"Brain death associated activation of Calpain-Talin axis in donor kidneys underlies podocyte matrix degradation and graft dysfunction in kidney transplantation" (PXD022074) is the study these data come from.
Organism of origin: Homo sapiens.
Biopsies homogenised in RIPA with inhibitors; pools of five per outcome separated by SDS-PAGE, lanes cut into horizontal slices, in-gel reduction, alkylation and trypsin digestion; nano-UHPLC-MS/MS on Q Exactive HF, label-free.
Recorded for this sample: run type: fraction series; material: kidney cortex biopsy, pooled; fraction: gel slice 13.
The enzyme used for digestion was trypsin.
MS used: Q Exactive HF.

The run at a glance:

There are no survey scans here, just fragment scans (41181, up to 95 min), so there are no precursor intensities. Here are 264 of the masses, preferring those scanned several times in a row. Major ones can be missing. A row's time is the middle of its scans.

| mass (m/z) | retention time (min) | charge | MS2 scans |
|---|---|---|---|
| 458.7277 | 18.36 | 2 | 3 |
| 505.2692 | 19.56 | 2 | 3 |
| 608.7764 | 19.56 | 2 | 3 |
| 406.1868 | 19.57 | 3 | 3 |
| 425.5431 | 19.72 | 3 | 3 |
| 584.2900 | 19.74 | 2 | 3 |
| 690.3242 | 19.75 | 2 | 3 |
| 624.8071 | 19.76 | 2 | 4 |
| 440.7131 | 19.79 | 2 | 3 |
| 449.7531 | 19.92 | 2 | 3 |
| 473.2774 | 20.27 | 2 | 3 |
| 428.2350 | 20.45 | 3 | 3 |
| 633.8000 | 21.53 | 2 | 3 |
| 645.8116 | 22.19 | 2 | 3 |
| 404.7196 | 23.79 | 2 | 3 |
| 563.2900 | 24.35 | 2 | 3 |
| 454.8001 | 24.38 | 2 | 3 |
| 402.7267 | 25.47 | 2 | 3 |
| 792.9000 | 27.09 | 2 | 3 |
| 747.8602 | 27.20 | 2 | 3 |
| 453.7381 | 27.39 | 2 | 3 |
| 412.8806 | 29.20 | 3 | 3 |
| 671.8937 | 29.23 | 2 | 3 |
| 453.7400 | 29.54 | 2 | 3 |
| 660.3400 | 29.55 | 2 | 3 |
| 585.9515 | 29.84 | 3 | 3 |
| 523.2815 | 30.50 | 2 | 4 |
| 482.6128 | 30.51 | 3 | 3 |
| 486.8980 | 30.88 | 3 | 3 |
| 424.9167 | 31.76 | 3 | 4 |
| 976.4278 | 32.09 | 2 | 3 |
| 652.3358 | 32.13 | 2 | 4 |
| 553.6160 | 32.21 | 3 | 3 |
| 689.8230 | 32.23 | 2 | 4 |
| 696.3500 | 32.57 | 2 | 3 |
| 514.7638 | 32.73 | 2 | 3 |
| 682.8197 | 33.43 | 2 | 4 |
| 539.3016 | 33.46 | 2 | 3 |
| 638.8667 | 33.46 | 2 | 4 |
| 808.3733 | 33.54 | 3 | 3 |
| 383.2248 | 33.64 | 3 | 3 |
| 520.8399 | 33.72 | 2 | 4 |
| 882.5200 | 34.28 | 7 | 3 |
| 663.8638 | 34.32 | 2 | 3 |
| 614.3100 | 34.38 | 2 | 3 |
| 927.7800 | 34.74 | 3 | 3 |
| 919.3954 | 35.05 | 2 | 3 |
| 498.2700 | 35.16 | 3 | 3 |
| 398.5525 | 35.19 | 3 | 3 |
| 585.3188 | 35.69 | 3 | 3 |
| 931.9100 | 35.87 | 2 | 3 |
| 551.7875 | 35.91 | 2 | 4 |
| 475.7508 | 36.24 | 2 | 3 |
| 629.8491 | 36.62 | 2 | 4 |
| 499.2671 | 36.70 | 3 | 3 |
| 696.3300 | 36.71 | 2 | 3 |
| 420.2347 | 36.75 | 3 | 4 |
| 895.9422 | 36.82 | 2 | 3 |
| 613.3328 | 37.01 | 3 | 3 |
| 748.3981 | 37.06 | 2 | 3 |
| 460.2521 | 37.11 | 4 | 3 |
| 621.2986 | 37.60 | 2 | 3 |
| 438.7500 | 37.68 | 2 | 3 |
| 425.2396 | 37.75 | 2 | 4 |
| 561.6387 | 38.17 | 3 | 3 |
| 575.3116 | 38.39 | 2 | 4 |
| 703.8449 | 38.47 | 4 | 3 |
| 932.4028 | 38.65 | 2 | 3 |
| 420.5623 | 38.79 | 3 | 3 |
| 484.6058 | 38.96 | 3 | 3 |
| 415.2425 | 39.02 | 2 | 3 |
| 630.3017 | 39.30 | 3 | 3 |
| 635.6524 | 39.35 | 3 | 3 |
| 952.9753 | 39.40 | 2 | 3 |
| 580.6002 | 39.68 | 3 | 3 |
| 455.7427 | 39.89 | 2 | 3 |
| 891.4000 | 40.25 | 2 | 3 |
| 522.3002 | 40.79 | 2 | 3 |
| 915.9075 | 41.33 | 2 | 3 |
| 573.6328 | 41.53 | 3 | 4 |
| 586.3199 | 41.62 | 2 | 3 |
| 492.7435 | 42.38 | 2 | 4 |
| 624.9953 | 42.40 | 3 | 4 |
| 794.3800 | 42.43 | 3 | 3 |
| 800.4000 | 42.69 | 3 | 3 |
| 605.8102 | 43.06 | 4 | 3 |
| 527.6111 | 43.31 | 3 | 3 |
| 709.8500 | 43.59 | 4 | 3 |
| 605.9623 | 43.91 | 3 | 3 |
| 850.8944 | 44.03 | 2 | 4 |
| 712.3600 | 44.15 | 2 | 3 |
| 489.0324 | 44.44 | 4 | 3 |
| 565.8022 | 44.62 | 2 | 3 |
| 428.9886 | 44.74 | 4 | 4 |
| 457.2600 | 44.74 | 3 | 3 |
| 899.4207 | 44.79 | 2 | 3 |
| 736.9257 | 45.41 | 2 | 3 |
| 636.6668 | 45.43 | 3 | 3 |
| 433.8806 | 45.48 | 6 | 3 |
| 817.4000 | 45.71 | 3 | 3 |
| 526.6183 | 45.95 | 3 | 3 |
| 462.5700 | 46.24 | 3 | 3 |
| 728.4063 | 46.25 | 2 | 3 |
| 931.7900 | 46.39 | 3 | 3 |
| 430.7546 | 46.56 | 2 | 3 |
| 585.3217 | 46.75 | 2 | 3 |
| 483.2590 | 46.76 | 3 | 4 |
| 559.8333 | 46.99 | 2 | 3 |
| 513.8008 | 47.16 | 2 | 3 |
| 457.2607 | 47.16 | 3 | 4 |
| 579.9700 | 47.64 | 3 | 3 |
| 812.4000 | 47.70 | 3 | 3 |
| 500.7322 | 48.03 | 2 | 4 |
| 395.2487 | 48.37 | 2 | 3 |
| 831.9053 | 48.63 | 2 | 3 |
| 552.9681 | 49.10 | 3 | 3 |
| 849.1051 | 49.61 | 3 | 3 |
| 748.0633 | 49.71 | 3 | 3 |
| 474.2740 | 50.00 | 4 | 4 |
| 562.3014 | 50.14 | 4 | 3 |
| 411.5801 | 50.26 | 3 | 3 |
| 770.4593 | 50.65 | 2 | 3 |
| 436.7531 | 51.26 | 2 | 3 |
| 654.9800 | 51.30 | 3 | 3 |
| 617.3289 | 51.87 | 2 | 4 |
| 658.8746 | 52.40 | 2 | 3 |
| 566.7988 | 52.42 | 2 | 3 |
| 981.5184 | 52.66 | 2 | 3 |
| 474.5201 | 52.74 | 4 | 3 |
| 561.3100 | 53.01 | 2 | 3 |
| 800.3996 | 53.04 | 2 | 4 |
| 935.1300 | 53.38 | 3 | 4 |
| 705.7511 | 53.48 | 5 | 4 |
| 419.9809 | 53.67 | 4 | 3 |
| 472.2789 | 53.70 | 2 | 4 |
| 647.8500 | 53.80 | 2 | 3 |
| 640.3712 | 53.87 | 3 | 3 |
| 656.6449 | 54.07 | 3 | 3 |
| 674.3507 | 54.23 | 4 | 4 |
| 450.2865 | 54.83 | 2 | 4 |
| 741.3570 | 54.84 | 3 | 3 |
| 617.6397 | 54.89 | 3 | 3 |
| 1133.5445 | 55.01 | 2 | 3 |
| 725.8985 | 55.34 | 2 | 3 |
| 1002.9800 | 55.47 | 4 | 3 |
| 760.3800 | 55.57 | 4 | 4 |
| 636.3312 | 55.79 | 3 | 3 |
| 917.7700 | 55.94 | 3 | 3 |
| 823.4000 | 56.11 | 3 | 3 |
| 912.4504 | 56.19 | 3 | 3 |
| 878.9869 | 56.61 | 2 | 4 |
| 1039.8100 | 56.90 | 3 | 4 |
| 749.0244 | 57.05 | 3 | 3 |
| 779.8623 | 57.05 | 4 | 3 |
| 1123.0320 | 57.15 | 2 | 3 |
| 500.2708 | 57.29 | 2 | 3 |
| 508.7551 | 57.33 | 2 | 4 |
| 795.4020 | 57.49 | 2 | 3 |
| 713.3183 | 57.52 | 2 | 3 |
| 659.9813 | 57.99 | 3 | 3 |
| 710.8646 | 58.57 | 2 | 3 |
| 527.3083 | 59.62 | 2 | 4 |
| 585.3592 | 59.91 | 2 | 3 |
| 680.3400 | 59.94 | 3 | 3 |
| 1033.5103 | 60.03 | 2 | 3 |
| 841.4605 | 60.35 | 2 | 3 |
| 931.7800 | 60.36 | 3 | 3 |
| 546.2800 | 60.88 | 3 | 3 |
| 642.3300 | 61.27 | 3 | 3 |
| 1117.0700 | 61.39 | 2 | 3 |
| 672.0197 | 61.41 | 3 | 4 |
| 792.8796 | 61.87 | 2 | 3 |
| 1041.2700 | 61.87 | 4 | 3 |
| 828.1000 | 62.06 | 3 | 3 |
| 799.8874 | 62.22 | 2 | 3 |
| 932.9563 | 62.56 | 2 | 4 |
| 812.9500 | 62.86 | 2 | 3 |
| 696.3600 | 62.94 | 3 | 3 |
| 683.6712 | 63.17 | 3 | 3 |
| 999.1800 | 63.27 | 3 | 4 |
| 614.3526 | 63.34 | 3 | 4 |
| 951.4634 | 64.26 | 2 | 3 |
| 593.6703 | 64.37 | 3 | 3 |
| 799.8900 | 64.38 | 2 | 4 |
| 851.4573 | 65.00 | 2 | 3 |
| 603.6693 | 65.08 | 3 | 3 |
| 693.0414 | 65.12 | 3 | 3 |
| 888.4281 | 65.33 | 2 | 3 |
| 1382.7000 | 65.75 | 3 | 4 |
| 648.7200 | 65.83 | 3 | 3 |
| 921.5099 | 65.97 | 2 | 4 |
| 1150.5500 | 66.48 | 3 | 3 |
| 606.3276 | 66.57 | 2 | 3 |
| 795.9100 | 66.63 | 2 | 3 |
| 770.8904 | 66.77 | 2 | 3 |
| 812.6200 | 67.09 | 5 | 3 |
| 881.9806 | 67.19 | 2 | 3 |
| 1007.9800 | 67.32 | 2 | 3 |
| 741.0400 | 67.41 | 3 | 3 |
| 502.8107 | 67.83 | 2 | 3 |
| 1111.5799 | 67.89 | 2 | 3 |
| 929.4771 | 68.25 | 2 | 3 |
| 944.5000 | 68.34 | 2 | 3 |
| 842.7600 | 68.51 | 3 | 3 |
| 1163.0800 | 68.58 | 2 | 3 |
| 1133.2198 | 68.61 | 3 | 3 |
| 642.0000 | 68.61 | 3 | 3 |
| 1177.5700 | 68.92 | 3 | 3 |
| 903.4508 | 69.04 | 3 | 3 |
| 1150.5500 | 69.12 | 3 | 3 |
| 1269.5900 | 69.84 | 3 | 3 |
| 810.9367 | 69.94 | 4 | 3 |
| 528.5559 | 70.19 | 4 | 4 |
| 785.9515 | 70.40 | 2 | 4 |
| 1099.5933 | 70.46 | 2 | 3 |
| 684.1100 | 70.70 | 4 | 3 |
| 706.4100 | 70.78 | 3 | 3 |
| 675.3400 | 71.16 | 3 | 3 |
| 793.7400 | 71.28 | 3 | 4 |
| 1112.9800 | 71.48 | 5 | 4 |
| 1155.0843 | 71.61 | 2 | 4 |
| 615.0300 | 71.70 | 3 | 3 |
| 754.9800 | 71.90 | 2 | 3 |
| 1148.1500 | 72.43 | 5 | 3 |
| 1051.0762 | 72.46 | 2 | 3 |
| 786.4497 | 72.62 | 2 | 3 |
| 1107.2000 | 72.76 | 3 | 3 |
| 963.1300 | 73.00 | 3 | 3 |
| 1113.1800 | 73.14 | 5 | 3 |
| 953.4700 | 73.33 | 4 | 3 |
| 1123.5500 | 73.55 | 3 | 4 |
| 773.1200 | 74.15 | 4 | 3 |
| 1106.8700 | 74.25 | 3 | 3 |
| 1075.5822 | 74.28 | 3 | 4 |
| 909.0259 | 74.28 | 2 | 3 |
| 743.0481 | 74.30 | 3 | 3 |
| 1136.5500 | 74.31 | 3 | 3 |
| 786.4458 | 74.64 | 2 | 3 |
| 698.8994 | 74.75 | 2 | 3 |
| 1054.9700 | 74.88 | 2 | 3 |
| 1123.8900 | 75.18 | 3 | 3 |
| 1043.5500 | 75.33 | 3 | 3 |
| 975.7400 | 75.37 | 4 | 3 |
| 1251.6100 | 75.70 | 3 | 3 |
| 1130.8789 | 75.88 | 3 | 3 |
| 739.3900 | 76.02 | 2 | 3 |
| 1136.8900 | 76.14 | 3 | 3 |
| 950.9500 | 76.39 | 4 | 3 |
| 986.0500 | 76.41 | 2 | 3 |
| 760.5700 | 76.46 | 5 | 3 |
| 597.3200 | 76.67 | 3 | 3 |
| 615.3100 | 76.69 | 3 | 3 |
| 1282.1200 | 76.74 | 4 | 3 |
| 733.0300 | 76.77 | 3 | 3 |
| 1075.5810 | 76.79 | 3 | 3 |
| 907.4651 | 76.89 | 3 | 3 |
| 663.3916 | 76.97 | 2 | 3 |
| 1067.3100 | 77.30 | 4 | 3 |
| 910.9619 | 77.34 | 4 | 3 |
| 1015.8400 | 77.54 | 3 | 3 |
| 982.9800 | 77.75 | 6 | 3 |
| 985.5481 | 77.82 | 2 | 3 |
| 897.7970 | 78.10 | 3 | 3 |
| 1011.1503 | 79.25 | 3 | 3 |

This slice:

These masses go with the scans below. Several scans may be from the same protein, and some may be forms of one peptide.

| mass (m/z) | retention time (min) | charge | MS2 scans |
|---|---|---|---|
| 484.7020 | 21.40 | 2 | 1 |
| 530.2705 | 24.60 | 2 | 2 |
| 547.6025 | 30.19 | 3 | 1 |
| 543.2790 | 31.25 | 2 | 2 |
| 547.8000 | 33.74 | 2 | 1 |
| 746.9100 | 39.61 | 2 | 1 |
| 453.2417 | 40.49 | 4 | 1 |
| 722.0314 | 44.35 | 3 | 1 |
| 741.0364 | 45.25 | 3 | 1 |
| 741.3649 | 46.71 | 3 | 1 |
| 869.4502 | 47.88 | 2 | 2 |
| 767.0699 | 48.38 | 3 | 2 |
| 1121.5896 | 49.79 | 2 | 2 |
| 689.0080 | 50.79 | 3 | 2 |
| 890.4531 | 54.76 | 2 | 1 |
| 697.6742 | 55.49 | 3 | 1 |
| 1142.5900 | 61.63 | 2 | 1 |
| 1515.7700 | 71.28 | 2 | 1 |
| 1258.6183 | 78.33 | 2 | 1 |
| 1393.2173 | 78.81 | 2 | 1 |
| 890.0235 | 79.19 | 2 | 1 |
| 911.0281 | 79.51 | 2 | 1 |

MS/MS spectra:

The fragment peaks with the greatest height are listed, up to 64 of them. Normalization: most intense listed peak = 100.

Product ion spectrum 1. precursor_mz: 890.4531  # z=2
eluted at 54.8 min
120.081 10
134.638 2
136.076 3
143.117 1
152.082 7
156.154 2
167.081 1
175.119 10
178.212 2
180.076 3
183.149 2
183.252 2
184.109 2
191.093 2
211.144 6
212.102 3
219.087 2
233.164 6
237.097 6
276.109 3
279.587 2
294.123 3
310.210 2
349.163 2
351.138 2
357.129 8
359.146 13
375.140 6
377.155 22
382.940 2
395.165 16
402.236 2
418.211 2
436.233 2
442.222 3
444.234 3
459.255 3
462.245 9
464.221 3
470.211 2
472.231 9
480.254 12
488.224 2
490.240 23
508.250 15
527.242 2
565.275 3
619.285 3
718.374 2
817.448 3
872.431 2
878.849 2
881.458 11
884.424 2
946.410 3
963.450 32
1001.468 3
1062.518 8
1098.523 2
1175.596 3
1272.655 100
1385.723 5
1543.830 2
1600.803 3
Assigned peaks: 1272.655 (y11); 963.450 (y8); 490.240 (b5-H2O); 377.155 (b4-H2O); 395.165 (b4); 508.250 (b5); 480.254 (a5); 881.458 (precursor-H2O^2); 120.081 (immonium F); 175.119 (y1); 1062.518 (y9); 152.082 (a1); 211.144 (int IP); 237.097 (b2); 1385.723 (y12); 1175.596 (y10); 276.109 (b3-H2O); 817.448 (b8); 294.123 (b3); 1600.803 (y15); 180.076 (b1); 565.275 (y4); 946.410 (y8-NH3); 310.210 (int PIV); 718.374 (b7); 1543.830 (y14); 219.087 (b2-H2O); 183.149 (int IP-CO); 418.211 (y3)
Putative peptide: [+42.0106]-HGGTIPIVPTAEFQDR - 0.85
Source protein: Glutamate dehydrogenase 1, mitochondrial (GLUD1, P00367)

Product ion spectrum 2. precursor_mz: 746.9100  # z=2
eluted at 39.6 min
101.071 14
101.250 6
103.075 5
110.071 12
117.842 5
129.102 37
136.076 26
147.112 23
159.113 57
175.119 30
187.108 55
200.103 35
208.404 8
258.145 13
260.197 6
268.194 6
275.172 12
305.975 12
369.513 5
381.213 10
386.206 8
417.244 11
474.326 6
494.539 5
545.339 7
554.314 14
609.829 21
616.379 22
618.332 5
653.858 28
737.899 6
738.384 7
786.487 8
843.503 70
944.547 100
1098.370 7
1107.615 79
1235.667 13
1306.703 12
Assigned peaks: 944.547 (y9); 1107.615 (y10); 843.503 (y8); 159.113 (a2); 187.108 (b2); 200.103 (int AQ); 175.119 (y1); 653.858 (y12^2); 136.076 (immonium Y); 616.379 (y5); 609.829 (y11-NH3^2); 101.071 (immonium Q); 554.314 (y10^2); 1235.667 (y11); 258.145 (b3); 1306.703 (y12); 417.244 (y3); 786.487 (y7); 386.206 (b4); 545.339 (y4); 738.384 (precursor-NH3^2); 737.899 (precursor-H2O^2); 618.332 (y11^2)
Putative peptide: SVAQYTGGIAKLER - 0.99
Source protein: Mitochondrial-processing peptidase subunit alpha (PMPCA, Q10713)

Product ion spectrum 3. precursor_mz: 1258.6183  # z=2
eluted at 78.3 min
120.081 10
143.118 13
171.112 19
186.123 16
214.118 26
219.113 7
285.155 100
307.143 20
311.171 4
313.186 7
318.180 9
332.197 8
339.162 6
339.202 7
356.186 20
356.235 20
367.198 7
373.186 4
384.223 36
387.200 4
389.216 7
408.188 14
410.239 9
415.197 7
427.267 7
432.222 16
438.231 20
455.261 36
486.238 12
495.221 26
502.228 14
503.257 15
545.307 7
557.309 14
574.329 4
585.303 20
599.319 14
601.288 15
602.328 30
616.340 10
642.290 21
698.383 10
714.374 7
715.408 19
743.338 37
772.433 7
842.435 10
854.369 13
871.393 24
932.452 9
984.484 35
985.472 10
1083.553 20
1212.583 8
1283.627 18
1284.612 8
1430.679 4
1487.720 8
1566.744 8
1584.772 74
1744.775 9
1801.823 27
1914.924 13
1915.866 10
Assigned peaks: 285.155 (b3); 1584.772 (y14); 743.338 (y6); 384.223 (b4); 455.261 (b5); 984.484 (y8); 602.328 (b6); 1801.823 (y16); 214.118 (int VN); 495.221 (y4); 871.393 (y7); 642.290 (y5); 585.303 (b6-NH3); 1083.553 (y9); 307.143 (y2); 438.231 (b5-NH3); 171.112 (b2); 715.408 (b7); 1283.627 (y11); 432.222 (int NVAF); 186.123 (int VN-CO); 502.228 (int PGFAE); 408.188 (y3); 143.118 (a2); 1914.924 (y17); 854.369 (y7-NH3); 698.383 (b7-NH3); 120.081 (immonium F); 318.180 (int VAF); 932.452 (b9); 1212.583 (y10); 1487.720 (y13); 1566.744 (y14-H2O); 332.197 (int AFL); 427.267 (a5); 772.433 (b8); 313.186 (int VNV); 219.113 (int AF); 389.216 (int AFLG); 367.198 (b4-NH3); 574.329 (a6); 1430.679 (y12); 373.186 (int PGFA)
Putative peptide: AVNVAFLGC[+57.0215]PGFAEVLQTFSTC[+57.0215]K - 0.99
Source protein: D-2-hydroxyglutarate dehydrogenase, mitochondrial (D2HGDH, Q8N465)

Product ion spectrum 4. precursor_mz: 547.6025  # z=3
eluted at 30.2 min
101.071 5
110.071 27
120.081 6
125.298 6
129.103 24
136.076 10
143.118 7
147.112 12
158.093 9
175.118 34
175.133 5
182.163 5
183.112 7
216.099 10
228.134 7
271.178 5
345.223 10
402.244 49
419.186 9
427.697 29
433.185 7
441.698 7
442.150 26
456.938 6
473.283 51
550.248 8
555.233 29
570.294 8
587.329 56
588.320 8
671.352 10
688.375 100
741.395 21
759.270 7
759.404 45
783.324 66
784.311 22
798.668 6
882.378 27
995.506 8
Assigned peaks: 688.375 (y7); 783.324 (b8); 587.329 (y6); 473.283 (y5); 402.244 (y4); 759.404 (y8); 175.118 (y1); 555.233 (b5); 882.378 (b9); 110.071 (immonium H); 442.150 (b4); 741.395 (y8-H2O); 345.223 (y3); 671.352 (y7-NH3); 216.099 (int TN); 158.093 (y1-NH3); 570.294 (y6-NH3); 228.134 (int IGG); 433.185 (b9-NH3^2); 441.698 (b9^2); 271.178 (y2-NH3)
Putative peptide: GSC[+57.0215]HIGGNVATNAGGLR - 0.99
Source protein: D-2-hydroxyglutarate dehydrogenase, mitochondrial (D2HGDH, Q8N465)

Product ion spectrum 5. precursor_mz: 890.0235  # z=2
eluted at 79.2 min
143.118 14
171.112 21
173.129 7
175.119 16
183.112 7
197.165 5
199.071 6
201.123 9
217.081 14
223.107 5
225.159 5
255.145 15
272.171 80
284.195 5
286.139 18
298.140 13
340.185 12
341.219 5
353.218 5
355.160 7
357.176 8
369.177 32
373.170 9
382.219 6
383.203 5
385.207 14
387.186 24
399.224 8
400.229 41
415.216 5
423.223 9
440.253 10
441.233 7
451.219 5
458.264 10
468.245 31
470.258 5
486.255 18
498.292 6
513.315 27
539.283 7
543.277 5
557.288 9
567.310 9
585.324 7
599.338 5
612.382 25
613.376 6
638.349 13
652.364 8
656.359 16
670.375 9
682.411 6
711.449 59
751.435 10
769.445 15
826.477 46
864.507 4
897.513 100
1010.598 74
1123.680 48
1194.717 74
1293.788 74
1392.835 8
Assigned peaks: 897.513 (y8); 272.171 (y2); 1194.717 (y11); 1293.788 (y12); 1010.598 (y9); 711.449 (y6); 1123.680 (y10); 826.477 (y7); 400.229 (y3); 369.177 (b4-H2O); 468.245 (b5-H2O); 513.315 (y4); 612.382 (y5); 387.186 (b4); 171.112 (b2); 486.255 (b5); 286.139 (b3); 175.119 (y1); 656.359 (b7); 255.145 (y2-NH3); 769.445 (b8); 143.118 (a2); 217.081 (int DT); 385.207 (int ADVV); 638.349 (b7-H2O); 440.253 (y8-H2O^2); 751.435 (b8-H2O); 201.123 (int TV); 567.310 (b6-H2O); 399.224 (int LADV); 585.324 (b6); 173.129 (int TV-CO); 183.112 (int TV-H2O); 382.219 (y3-H2O); 199.071 (int DT-H2O); 415.216 (int DTVV); 383.203 (y3-NH3); 284.195 (int VAL); 341.219 (int VLQ)
Putative peptide: GLDTVVALLADVVLQPR - 0.99
Source protein: Mitochondrial-processing peptidase subunit alpha (PMPCA, Q10713)

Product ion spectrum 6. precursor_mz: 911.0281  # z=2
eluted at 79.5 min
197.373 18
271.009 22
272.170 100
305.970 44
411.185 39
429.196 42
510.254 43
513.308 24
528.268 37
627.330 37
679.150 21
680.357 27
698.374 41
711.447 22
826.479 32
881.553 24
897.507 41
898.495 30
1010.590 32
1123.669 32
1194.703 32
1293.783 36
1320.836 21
Relative to scan 5, the neutral mass is about 42.01 Da heavier. The peaks in common include scan 5's y4, y6, y7, y8, y9, y10, y11 and y12. Shifted by that mass: scan 5's b4 to 429.196, b5 to 528.268, b6 to 627.330, b7 to 698.374.
Assigned peaks: 272.170 (y2); 510.254 (b5-H2O); 429.196 (b4); 897.507 (y8); 698.374 (b7); 411.185 (b4-H2O); 627.330 (b6); 528.268 (b5); 1293.783 (y12); 1010.590 (y9); 826.479 (y7); 1194.703 (y11); 1123.669 (y10); 680.357 (b7-H2O); 513.308 (y4); 711.447 (y6)
Putative peptide: [+42.0106]-GLDTVVALLADVVLQPR - 0.90
Source protein: Mitochondrial-processing peptidase subunit alpha (PMPCA, Q10713)

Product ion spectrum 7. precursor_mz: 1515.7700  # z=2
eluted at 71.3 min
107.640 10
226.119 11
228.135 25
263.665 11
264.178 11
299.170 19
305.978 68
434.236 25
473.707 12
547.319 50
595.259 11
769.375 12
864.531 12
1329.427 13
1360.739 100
Assigned peaks: 1360.739 (y12); 547.319 (y5); 228.135 (b2); 434.236 (y4); 299.170 (b3); 226.119 (int PQ)
Putative peptide: NLAVNPQGGNTGM[+15.9949]VGGSVPVFDEIILSTAR as its M+1 isotope - 0.35; or NLAVN[+0.9840]PQGGNTGM[+15.9949]VGGSVPVFDEIILSTAR - 0.10; or NLAVNPQGGN[+0.9840]TGM[+15.9949]VGGSVPVFDEIILSTAR - 0.10
Either deamidation, or the instrument picked a heavier isotope.
Source protein: D-2-hydroxyglutarate dehydrogenase, mitochondrial (D2HGDH, Q8N465), if the peptide is right

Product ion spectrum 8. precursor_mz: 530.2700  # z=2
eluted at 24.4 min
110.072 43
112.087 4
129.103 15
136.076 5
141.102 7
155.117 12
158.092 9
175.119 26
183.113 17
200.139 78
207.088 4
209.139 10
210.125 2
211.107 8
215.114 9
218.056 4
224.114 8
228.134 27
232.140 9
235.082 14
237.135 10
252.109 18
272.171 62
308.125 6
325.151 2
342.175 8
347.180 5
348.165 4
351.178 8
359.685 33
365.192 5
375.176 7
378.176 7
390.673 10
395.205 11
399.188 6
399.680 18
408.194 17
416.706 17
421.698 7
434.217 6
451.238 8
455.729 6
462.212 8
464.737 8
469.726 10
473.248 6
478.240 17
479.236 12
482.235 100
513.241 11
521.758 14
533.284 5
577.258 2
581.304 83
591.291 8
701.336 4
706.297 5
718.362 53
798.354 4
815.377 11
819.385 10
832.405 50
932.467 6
Assigned peaks: 482.235 (y4); 581.304 (y5); 200.139 (a2); 718.362 (y6); 832.405 (y7); 110.072 (immonium H); 359.685 (y6^2); 228.134 (b2); 175.119 (y1); 252.109 (int NH); 416.706 (y7^2); 408.194 (y7-NH3^2); 521.758 (precursor-NH3^2); 479.236 (b4); 395.205 (y3); 815.377 (y7-NH3); 237.135 (int HV); 209.139 (int HV-CO); 232.140 (y2); 158.092 (y1-NH3); 215.114 (y2-NH3); 342.175 (b3); 451.238 (a4); 224.114 (int NH-CO); 464.737 (y8-NH3^2); 211.107 (b2-NH3); 462.212 (b4-NH3); 351.178 (int NHV); 378.176 (y3-NH3); 308.125 (int SYG); 473.248 (y8^2); 136.076 (immonium Y); 365.192 (int LNH); 701.336 (y6-NH3); 112.087 (immonium R-NH3); 325.151 (b3-NH3); 210.125 (b2-H2O)
Putative peptide: NLNHVSYGR - 0.99
Source protein: Glutamate dehydrogenase 1, mitochondrial (GLUD1, P00367) (or a close relative)

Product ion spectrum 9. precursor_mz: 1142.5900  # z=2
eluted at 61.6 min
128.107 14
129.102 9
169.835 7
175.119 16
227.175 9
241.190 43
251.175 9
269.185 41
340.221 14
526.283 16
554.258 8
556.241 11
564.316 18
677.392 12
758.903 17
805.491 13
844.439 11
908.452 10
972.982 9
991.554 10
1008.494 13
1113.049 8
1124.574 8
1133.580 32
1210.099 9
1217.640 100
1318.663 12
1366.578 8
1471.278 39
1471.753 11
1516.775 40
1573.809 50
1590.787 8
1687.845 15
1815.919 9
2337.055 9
Assigned peaks: 1217.640 (y10); 1573.809 (y14); 241.190 (a2); 269.185 (b2); 1516.775 (y13); 1133.580 (precursor-H2O^2); 564.316 (y4); 758.903 (y13^2); 175.119 (y1); 526.283 (b5); 1687.845 (y15); 128.107 (a1); 340.221 (b3); 1008.494 (y19^2); 805.491 (y6); 677.392 (y5); 844.439 (y15^2); 991.554 (y8); 908.452 (y17^2); 251.175 (b2-H2O); 972.982 (y18^2); 1815.919 (y17); 1590.787 (b16-NH3)
Putative peptide: [+42.0106]-IIAEGANGPTTPEADKIFLER - 0.80
Source protein: Glutamate dehydrogenase 1, mitochondrial (GLUD1, P00367) (or a close relative), if the peptide is right

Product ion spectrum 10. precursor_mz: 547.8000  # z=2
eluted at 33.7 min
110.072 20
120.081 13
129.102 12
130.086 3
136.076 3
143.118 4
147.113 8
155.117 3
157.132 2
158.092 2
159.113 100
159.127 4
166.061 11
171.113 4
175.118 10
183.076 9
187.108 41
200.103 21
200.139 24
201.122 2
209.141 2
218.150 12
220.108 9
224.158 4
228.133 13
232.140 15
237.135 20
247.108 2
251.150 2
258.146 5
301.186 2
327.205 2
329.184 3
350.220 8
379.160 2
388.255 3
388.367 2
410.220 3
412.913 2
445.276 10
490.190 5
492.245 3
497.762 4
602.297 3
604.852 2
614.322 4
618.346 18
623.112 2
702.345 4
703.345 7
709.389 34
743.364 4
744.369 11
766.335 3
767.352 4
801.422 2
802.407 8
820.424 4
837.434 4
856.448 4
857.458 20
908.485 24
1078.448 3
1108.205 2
Compared with scan 2, the neutral mass is about 398.22 Da lighter. The peaks in common include that scan's b2 and b3. Moved by the same mass: that scan's y8 to 445.276 (y5 here), y10 to 709.389 (y7 here), y12 to 908.485 (y9 here).
Assigned peaks: 159.113 (a2); 187.108 (b2); 709.389 (y7); 908.485 (y9); 200.139 (y2-H2O); 200.103 (int AQ); 228.133 (int GGI); 218.150 (y2); 129.102 (y1-H2O); 445.276 (y5); 147.113 (y1); 258.146 (b3); 820.424 (y8-NH3); 171.113 (int VA); 143.118 (int VA-CO); 130.086 (y1-NH3); 136.076 (immonium Y); 388.255 (y4); 410.220 (y8-H2O^2); 329.184 (int TGGI); 201.122 (y2-NH3); 379.160 (int YTGG)
Putative peptide: SVAQYTGGIAK - 0.90
Source protein: Mitochondrial-processing peptidase subunit alpha (PMPCA, Q10713)
Probable second peptide in the scan: VHIEIGPDGR [z=2] - 175.118 (y1); 232.140 (y2); 237.135 (b2); 350.220 (b3); 614.322 (y6); 743.364 (y7); 856.448 (y8)

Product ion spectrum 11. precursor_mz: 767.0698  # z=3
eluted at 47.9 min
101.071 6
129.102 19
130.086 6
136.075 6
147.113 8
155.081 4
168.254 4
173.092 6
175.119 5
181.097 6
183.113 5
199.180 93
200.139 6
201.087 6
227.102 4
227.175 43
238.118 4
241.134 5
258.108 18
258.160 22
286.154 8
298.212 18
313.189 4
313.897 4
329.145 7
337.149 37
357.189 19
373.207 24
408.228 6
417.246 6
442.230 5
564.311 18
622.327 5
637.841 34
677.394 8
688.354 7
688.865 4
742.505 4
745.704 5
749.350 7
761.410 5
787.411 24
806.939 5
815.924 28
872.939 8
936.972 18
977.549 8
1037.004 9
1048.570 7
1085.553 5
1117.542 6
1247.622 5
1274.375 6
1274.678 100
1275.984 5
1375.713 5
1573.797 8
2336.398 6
Assigned peaks: 1274.678 (y10); 199.180 (a2); 227.175 (b2); 637.841 (y10^2); 815.924 (y14^2); 787.411 (y13^2); 298.212 (b3); 936.972 (y17^2); 564.311 (y4); 258.108 (int AEG); 1037.004 (y19^2); 677.394 (y5); 872.939 (y15^2); 286.154 (y2-H2O); 1573.797 (y13); 977.549 (y7); 688.354 (y11^2); 1048.570 (y8); 329.145 (int AEGA); 201.087 (int AE); 173.092 (int AE-CO); 417.246 (y3); 175.119 (y1); 1375.713 (y11); 227.102 (int PE); 155.081 (int GP)
Putative peptide: IIAEGANGPTTPEAD[+57.0215]KIFLER - 0.50; or IIAEGANGPTTPEADK[+57.0215]IFLER - 0.25
The peaks do not settle the modification site.
Source protein: Glutamate dehydrogenase 1, mitochondrial (GLUD1, P00367) (or a close relative), if the peptide is right

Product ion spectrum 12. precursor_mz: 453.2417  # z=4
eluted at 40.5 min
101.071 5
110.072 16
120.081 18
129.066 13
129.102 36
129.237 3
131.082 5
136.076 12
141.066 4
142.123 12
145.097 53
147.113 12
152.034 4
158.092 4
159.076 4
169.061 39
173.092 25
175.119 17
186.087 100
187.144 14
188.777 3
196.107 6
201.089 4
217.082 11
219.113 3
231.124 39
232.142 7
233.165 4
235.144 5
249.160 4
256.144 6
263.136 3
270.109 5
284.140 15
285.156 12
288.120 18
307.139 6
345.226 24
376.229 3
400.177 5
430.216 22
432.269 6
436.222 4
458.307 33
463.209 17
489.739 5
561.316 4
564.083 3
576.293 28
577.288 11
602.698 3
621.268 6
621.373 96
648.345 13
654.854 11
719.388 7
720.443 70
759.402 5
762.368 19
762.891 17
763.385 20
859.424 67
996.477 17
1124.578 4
Assigned peaks: 859.424 (y6); 576.293 (y4); 430.216 (y6^2); 762.368 (y5); 288.120 (int ASE); 175.119 (y1); 463.209 (y3); 762.891 (y12^2); 996.477 (y7); 110.072 (immonium H); 187.144 (a2); 654.854 (y10^2); 270.109 (int ASE-H2O); 101.071 (immonium Q); 158.092 (y1-NH3); 1124.578 (y8)
Putative peptide: ITASEALKHPWIC[+57.0215]QR - 0.99
Source protein: Calcium/calmodulin-dependent protein kinase type II subunit delta (CAMK2D, Q13557)
Probable second peptide in the scan: GQVYILGR [z=2] - 186.087 (b2); 232.142 (y2); 285.156 (b3); 345.226 (y3); 458.307 (y4); 621.373 (y5); 720.443 (y6)

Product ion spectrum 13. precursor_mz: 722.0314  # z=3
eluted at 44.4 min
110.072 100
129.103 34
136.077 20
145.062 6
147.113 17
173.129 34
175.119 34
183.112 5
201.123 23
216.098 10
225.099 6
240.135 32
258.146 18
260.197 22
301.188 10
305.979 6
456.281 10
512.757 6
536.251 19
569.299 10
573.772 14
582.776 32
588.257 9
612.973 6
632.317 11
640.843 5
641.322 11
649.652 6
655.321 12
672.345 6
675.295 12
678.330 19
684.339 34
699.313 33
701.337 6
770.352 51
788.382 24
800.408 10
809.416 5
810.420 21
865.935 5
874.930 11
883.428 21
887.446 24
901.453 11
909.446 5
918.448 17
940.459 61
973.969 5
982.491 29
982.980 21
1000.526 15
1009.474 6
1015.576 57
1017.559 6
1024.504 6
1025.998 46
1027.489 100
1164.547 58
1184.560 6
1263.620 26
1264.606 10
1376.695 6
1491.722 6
Assigned peaks: 110.072 (immonium H); 1027.489 (y9); 940.459 (y8); 1164.547 (y10); 770.352 (y6); 1025.998 (y19^2); 175.119 (y1); 173.129 (a2); 684.339 (y19^3); 699.313 (y5); 582.776 (y10^2); 240.135 (b3-H2O); 982.491 (y18^2); 1263.620 (y11); 788.382 (b8); 201.123 (b2); 883.428 (y7); 810.420 (y14^2); 136.077 (immonium Y); 536.251 (y4); 258.146 (b3); 918.448 (y16^2); 1000.526 (b10); 573.772 (y10-H2O^2); 655.321 (y18^3); 632.317 (y11^2); 874.930 (y15^2); 641.322 (b13^2); 901.453 (b9); 216.098 (int SGA); 456.281 (int KDIV); 1264.606 (b13-NH3); 569.299 (b11^2); 225.099 (int HS); 1491.722 (y13); 1009.474 (y9-H2O); 145.062 (int SG); 1376.695 (y12); 909.446 (y16-H2O^2); 973.969 (y18-NH3^2); 865.935 (y15-H2O^2); 183.112 (b2-H2O)
Putative peptide: ISGASEKDIVHSGLAYTMER - 0.99
Source protein: Glutamate dehydrogenase 1, mitochondrial (GLUD1, P00367)

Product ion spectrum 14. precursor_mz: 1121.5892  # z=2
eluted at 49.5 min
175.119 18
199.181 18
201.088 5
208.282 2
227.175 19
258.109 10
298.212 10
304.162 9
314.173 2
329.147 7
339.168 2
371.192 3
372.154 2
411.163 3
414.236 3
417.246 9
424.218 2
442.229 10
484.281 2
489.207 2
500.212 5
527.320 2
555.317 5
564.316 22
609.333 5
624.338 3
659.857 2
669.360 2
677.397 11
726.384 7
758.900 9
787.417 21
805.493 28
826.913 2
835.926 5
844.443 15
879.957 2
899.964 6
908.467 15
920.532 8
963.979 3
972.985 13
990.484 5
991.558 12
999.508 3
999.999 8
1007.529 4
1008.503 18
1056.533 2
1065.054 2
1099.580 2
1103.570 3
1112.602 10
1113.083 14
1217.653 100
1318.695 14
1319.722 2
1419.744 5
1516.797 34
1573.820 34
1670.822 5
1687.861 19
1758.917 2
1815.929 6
Assigned peaks: 1217.653 (y10); 1573.820 (y14); 1516.797 (y13); 805.493 (y6); 564.316 (y4); 787.417 (y14^2); 227.175 (b2); 1687.861 (y15); 1008.503 (y19^2); 199.181 (a2); 175.119 (y1); 908.467 (y17^2); 844.443 (y15^2); 1318.695 (y11); 1113.083 (precursor-NH3^2); 972.985 (y18^2); 991.558 (y8); 677.397 (y5); 1112.602 (precursor-H2O^2); 298.212 (b3); 258.109 (int AEG); 417.246 (y3); 304.162 (y2); 758.900 (y13^2); 920.532 (y7); 999.999 (y19-NH3^2); 726.384 (b8); 329.147 (int AEGA); 899.964 (y17-NH3^2); 1815.929 (y17); 609.333 (y10^2); 555.317 (b6); 201.088 (int AE); 835.926 (y15-NH3^2); 1419.744 (y12); 1670.822 (y15-NH3); 1007.529 (b11-H2O); 371.192 (int IAEG); 999.508 (y19-H2O^2); 1103.570 (y9-NH3); 963.979 (y18-H2O^2); 484.281 (b5); 659.857 (y11^2); 314.173 (int IAE); 1758.917 (y16); 1065.054 (y20^2); 669.360 (b7); 372.154 (int EGAN); 1056.533 (y20-NH3^2); 879.957 (y16^2); 527.320 (a6)
Putative peptide: IIAEGANGPTTPEADKIFLER - 0.99
Source protein: Glutamate dehydrogenase 1, mitochondrial (GLUD1, P00367) (or a close relative)

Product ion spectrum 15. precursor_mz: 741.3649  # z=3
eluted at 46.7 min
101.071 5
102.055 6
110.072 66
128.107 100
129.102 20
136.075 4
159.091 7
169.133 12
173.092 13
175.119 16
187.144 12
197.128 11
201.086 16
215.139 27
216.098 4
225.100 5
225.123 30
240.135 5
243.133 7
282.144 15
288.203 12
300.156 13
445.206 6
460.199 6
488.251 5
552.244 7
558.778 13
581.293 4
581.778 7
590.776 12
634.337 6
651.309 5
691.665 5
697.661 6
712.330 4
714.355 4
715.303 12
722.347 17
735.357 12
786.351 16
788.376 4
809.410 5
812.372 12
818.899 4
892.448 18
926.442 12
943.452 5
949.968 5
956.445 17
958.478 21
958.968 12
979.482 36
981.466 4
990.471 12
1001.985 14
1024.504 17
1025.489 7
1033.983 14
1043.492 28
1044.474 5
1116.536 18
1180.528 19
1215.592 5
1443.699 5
Assigned peaks: 128.107 (a1); 110.072 (immonium H); 979.482 (y9-CH4SO); 225.123 (b2-H2O); 1043.492 (y9); 215.139 (a2); 958.478 (y18-CH4SO^2); 1180.528 (y10); 892.448 (y8-CH4SO); 1116.536 (y10-CH4SO); 1024.504 (b19^2); 956.445 (y8); 722.347 (y6-CH4SO); 175.119 (y1); 786.351 (y6); 282.144 (b3-H2O); 1033.983 (y19^2); 300.156 (b3); 735.357 (precursor-H2O^3); 812.372 (b8-H2O); 590.776 (y10^2); 990.471 (y18^2); 926.442 (y16^2); 715.303 (y5); 243.133 (b2); 1025.489 (y9-H2O); 581.778 (y10-H2O^2); 552.244 (y4); 102.055 (immonium E); 651.309 (y5-CH4SO); 809.410 (y14-H2O^2); 216.098 (int SGA); 136.075 (immonium Y); 981.466 (y18-H2O^2); 581.293 (b11-H2O^2)
Putative peptide: [+42.0106]-ISGASEKDIVHSGLAYTM[+15.9949]ER - 0.90
Source protein: Glutamate dehydrogenase 1, mitochondrial (GLUD1, P00367)

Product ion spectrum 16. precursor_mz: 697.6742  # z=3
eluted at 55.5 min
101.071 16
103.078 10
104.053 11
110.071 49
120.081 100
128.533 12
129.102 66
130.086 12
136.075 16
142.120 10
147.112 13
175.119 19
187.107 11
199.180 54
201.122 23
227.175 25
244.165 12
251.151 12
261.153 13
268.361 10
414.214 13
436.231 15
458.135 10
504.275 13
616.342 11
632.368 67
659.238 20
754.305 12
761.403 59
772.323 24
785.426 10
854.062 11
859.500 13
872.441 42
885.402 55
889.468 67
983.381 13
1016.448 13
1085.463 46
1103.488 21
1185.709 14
Assigned peaks: 632.368 (y5); 889.468 (y7); 129.102 (y1-H2O); 761.403 (y6); 885.402 (b7); 199.180 (int LL-CO); 110.071 (immonium H); 1085.463 (b9-H2O); 872.441 (y7-NH3); 227.175 (int LL); 772.323 (b6); 201.122 (int SL); 1103.488 (b9); 659.238 (b5); 101.071 (immonium Q); 136.075 (immonium Y); 436.231 (y7-H2O^2); 1016.448 (b8); 147.112 (y1); 414.214 (int YHL); 754.305 (b6-H2O); 251.151 (int HL); 130.086 (y1-NH3); 104.053 (immonium M); 187.107 (int SV); 785.426 (y13^2)
Putative peptide: [+42.0106]-DSNYHLLMSVQESLERK - 0.50
Source protein: Glutamate dehydrogenase 1, mitochondrial (GLUD1, P00367), if the peptide is right

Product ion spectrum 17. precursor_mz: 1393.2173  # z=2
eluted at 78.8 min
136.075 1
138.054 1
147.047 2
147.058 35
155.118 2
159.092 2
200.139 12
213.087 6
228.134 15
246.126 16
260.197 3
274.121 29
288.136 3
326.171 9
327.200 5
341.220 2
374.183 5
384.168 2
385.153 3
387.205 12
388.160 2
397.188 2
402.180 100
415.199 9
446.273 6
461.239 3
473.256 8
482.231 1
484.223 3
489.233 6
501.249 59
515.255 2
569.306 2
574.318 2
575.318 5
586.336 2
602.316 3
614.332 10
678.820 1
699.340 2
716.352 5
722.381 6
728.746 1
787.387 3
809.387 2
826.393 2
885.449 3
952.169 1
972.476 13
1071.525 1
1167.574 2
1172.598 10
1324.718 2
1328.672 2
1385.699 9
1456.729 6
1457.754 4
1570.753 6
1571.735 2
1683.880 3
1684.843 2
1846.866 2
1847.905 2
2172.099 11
Assigned peaks: 402.180 (b3); 501.249 (b4); 228.134 (int LN); 972.476 (y7); 200.139 (int LN-CO); 2172.099 (y19); 1172.598 (y9); 614.332 (b5); 1385.699 (y12); 326.171 (int IPD); 473.256 (a4); 1456.729 (y13); 722.381 (y5); 213.087 (int PD); 489.233 (int PDLY); 446.273 (y3); 374.183 (a3); 575.318 (y4); 1457.754 (b13); 385.153 (b3-NH3); 484.223 (b4-NH3); 260.197 (y2); 885.449 (y6); 602.316 (int PDLYL); 1683.880 (y15); 384.168 (b3-H2O); 1328.672 (y11); 159.092 (immonium W); 586.336 (a5); 809.387 (b7-NH3); 136.075 (immonium Y)
Putative peptide: [+43.0058]-NIMVIPDLYLNAGGVTVSYFEWLK - 0.55
Source protein: Glutamate dehydrogenase 1, mitochondrial (GLUD1, P00367), if the peptide is right

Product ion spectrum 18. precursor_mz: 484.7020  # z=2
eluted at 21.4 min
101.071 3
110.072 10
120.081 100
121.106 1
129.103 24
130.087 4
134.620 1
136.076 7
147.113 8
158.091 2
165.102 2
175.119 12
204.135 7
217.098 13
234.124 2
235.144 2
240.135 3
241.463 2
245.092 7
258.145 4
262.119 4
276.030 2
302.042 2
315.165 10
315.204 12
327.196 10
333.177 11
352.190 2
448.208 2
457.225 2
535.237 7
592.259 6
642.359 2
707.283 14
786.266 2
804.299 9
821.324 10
Assigned peaks: 120.081 (immonium F); 129.103 (y1-H2O); 707.283 (y7); 333.177 (y3); 315.165 (y3-H2O); 821.324 (y8); 804.299 (y8-NH3); 147.113 (y1); 535.237 (y5); 245.092 (b2-NH3); 592.259 (y6); 262.119 (b2); 258.145 (y2-H2O); 130.087 (y1-NH3); 234.124 (a2)
Putative peptide: FNDGDSGEK - 0.98
Source protein: Dynein axonemal heavy chain 10 (DNAH10, Q8IVF4)

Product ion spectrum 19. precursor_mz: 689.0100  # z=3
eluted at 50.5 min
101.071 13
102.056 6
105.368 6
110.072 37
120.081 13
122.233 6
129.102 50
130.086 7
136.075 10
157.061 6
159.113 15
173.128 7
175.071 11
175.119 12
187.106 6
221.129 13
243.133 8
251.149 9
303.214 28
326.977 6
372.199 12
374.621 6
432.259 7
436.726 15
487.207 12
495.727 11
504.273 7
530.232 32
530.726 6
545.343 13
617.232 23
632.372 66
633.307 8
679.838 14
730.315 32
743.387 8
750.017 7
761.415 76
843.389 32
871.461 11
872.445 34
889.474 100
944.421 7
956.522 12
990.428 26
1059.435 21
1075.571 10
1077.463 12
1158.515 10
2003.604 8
Assigned peaks: 889.474 (y7); 761.415 (y6); 632.372 (y5); 129.102 (y1-H2O); 110.072 (immonium H); 872.445 (y7-NH3); 843.389 (b7); 530.232 (b9-H2O^2); 730.315 (b6); 303.214 (y2); 990.428 (b8); 617.232 (b5); 159.113 (int SV-CO); 436.726 (y7-NH3^2); 101.071 (immonium Q); 545.343 (y4); 372.199 (y6-H2O^2); 1077.463 (b9); 487.207 (b8-NH3^2); 495.727 (b8^2); 175.071 (a2); 871.461 (y7-H2O); 1075.571 (y9); 136.075 (immonium Y); 1158.515 (b10-H2O); 251.149 (int HL); 243.133 (int LE); 432.259 (y3); 130.086 (y1-NH3); 530.726 (b9-NH3^2); 102.056 (immonium E); 187.106 (int SV)
Putative peptide: DSNYHLLM[+15.9949]SVQESLERK - 0.90
Source protein: Glutamate dehydrogenase 1, mitochondrial (GLUD1, P00367)

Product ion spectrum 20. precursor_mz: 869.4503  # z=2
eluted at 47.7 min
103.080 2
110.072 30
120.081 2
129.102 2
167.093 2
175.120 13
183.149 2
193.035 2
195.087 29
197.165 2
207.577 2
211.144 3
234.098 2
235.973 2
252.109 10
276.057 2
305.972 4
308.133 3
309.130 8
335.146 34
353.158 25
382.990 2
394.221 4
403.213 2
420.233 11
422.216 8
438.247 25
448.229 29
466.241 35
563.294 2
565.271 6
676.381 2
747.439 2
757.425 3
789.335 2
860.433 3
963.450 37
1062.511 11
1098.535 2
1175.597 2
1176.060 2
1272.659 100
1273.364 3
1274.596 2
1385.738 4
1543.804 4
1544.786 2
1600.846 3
Compared with scan 1, this peptide measures about 42.01 Da lighter. Recurring here: that scan's y1, y4, y8, y9, y10, y11, y12 and y14. Shifted by that mass: that scan's b2 to 195.087, b4 to 353.158, b5 to 466.241, b7 to 676.381.
Assigned peaks: 1272.659 (y11); 963.450 (y8); 466.241 (b5); 335.146 (b4-H2O); 110.072 (immonium H); 195.087 (b2); 448.229 (b5-H2O); 353.158 (b4); 438.247 (a5); 175.120 (y1); 1062.511 (y9); 252.109 (b3); 565.271 (y4); 1543.804 (y14); 1385.738 (y12); 860.433 (precursor-H2O^2); 1600.846 (y15); 211.144 (int IP); 757.425 (b8-H2O); 1175.597 (y10); 234.098 (b3-H2O); 676.381 (b7); 120.081 (immonium F); 167.093 (a2); 563.294 (b6); 183.149 (int IP-CO)
Putative peptide: HGGTIPIVPTAEFQDR - 0.99
Source protein: Glutamate dehydrogenase 1, mitochondrial (GLUD1, P00367)

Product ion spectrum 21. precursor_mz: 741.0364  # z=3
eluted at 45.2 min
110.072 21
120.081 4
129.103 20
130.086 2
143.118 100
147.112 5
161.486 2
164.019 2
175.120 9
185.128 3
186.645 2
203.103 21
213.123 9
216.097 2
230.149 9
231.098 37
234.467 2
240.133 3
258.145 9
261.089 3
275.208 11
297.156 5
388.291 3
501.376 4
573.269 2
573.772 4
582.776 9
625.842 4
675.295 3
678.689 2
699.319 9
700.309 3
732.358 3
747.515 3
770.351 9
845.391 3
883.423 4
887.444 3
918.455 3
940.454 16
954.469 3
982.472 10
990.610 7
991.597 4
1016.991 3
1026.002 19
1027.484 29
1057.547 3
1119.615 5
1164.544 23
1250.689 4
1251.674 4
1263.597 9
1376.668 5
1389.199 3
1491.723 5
Against scan 13, this peptide measures about 57.01 Da heavier. The peaks in common include that scan's y9, y10, y10^2, y11, y13, y16^2, y18^2 and y19^2. Shifted by that mass: that scan's b2 to 258.145, b8 to 845.391, b10 to 1057.547.
Assigned peaks: 143.118 (a1); 1027.484 (y9); 1164.544 (y10); 110.072 (immonium H); 1026.002 (y19^2); 940.454 (y8); 982.472 (y18^2); 582.776 (y10^2); 175.120 (y1); 1263.597 (y11); 258.145 (b2); 770.351 (y6); 699.319 (y5); 230.149 (a2); 1491.723 (y13); 297.156 (b3-H2O); 883.423 (y7); 573.772 (y10-H2O^2); 185.128 (int LA); 1057.547 (b10); 918.455 (y16^2); 845.391 (b8); 1016.991 (y19-H2O^2); 261.089 (int ME); 240.133 (b2-H2O); 216.097 (int SGA)
Putative peptide: [+57.0215]-ISGASEKDIVHSGLAYTMER - 0.85
Source protein: Glutamate dehydrogenase 1, mitochondrial (GLUD1, P00367)

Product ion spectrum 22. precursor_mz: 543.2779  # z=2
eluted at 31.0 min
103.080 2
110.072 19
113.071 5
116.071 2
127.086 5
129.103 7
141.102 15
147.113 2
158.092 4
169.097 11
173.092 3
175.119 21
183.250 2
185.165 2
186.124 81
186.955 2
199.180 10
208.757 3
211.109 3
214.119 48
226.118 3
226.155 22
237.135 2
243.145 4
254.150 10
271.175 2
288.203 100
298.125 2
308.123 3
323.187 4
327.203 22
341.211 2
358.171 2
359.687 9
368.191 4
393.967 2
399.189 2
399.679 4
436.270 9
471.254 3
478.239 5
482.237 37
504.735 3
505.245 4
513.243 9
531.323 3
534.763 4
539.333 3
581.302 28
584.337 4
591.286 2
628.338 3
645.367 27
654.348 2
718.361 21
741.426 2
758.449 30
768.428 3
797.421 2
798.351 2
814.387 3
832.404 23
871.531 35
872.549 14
Relative to scan 8, this peptide measures about 26.02 Da heavier. Shared peaks include scan 8's y1, y4, y5, y6, y6^2 and y7. Shifted by that mass: that scan's b2 to 254.150, b3 to 368.191.
Assigned peaks: 482.237 (y4); 581.302 (y5); 832.404 (y7); 226.155 (a2); 175.119 (y1); 718.361 (y6); 110.072 (immonium H); 254.150 (b2); 359.687 (y6^2); 113.071 (a1); 368.191 (b3); 158.092 (y1-NH3); 534.763 (precursor-NH3^2); 814.387 (y7-H2O); 308.123 (int SYG)
Putative peptide: [+26.0157]-NLNHVSYGR - 0.85
Source protein: Glutamate dehydrogenase 1, mitochondrial (GLUD1, P00367) (or a close relative)

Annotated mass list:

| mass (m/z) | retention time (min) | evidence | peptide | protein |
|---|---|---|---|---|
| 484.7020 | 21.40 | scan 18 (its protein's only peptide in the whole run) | FNDGDSGEK | DNAH10 (rests on one peptide) |
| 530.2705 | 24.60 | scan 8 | NLNHVSYGR | GLUD1 (or a close relative) |
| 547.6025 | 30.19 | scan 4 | GSC[+57.0215]HIGGNVATNAGGLR | D2HGDH |
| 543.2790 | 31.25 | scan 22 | [+26.0157]-NLNHVSYGR | GLUD1 (or a close relative) |
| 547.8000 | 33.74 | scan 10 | SVAQYTGGIAK | PMPCA |
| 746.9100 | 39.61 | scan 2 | SVAQYTGGIAKLER | PMPCA |
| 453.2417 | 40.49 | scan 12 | ITASEALKHPWIC[+57.0215]QR | CAMK2D |
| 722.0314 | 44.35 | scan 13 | ISGASEKDIVHSGLAYTMER | GLUD1 |
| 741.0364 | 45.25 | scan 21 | [+57.0215]-ISGASEKDIVHSGLAYTMER | GLUD1 |
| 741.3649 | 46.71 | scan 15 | [+42.0106]-ISGASEKDIVHSGLAYTM[+15.9949]ER | GLUD1 |
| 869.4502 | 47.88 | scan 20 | HGGTIPIVPTAEFQDR | GLUD1 |
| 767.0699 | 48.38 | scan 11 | IIAEGANGPTTPEAD[+57.0215]KIFLER (only a guess) | GLUD1 (or a close relative), if the peptide is right |
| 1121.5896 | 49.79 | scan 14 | IIAEGANGPTTPEADKIFLER | GLUD1 (or a close relative) |
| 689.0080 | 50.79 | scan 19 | DSNYHLLM[+15.9949]SVQESLERK | GLUD1 |
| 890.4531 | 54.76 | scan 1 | [+42.0106]-HGGTIPIVPTAEFQDR | GLUD1 |
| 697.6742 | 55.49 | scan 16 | [+42.0106]-DSNYHLLMSVQESLERK (uncertain) | GLUD1, if the peptide is right |
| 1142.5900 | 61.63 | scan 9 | [+42.0106]-IIAEGANGPTTPEADKIFLER (uncertain) | GLUD1 (or a close relative), if the peptide is right |
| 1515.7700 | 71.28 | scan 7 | NLAVNPQGGNTGM[+15.9949]VGGSVPVFDEIILSTAR as its M+1 isotope (only a guess) | D2HGDH, if the peptide is right |
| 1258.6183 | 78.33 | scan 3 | AVNVAFLGC[+57.0215]PGFAEVLQTFSTC[+57.0215]K | D2HGDH |
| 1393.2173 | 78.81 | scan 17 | [+43.0058]-NIMVIPDLYLNAGGVTVSYFEWLK (uncertain) | GLUD1, if the peptide is right |
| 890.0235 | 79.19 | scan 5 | GLDTVVALLADVVLQPR | PMPCA |
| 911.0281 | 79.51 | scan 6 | [+42.0106]-GLDTVVALLADVVLQPR | PMPCA |

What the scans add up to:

- Scans 1, 8, 13, 14, 15, 19, 20, 21 and 22: 5 peptides of Glutamate dehydrogenase 1, mitochondrial (GLUD1, P00367). These scans cover residues 400-420, 445-453, 461-477 and 481-516 of its 558 residues. 2 of the peptides could also come from a close relative. Scans 9, 11, 16 and 17 may belong here too.
- Scans 2, 5, 6 and 10: 3 peptides of Mitochondrial-processing peptidase subunit alpha (PMPCA, Q10713). These scans cover residues 159-175 and 289-302 of its 525 residues.
- Scans 3 and 4: 2 peptides of D-2-hydroxyglutarate dehydrogenase, mitochondrial (D2HGDH, Q8N465). These scans cover residues 196-212 and 278-300 of its 521 residues. Scan 7 may belong here too.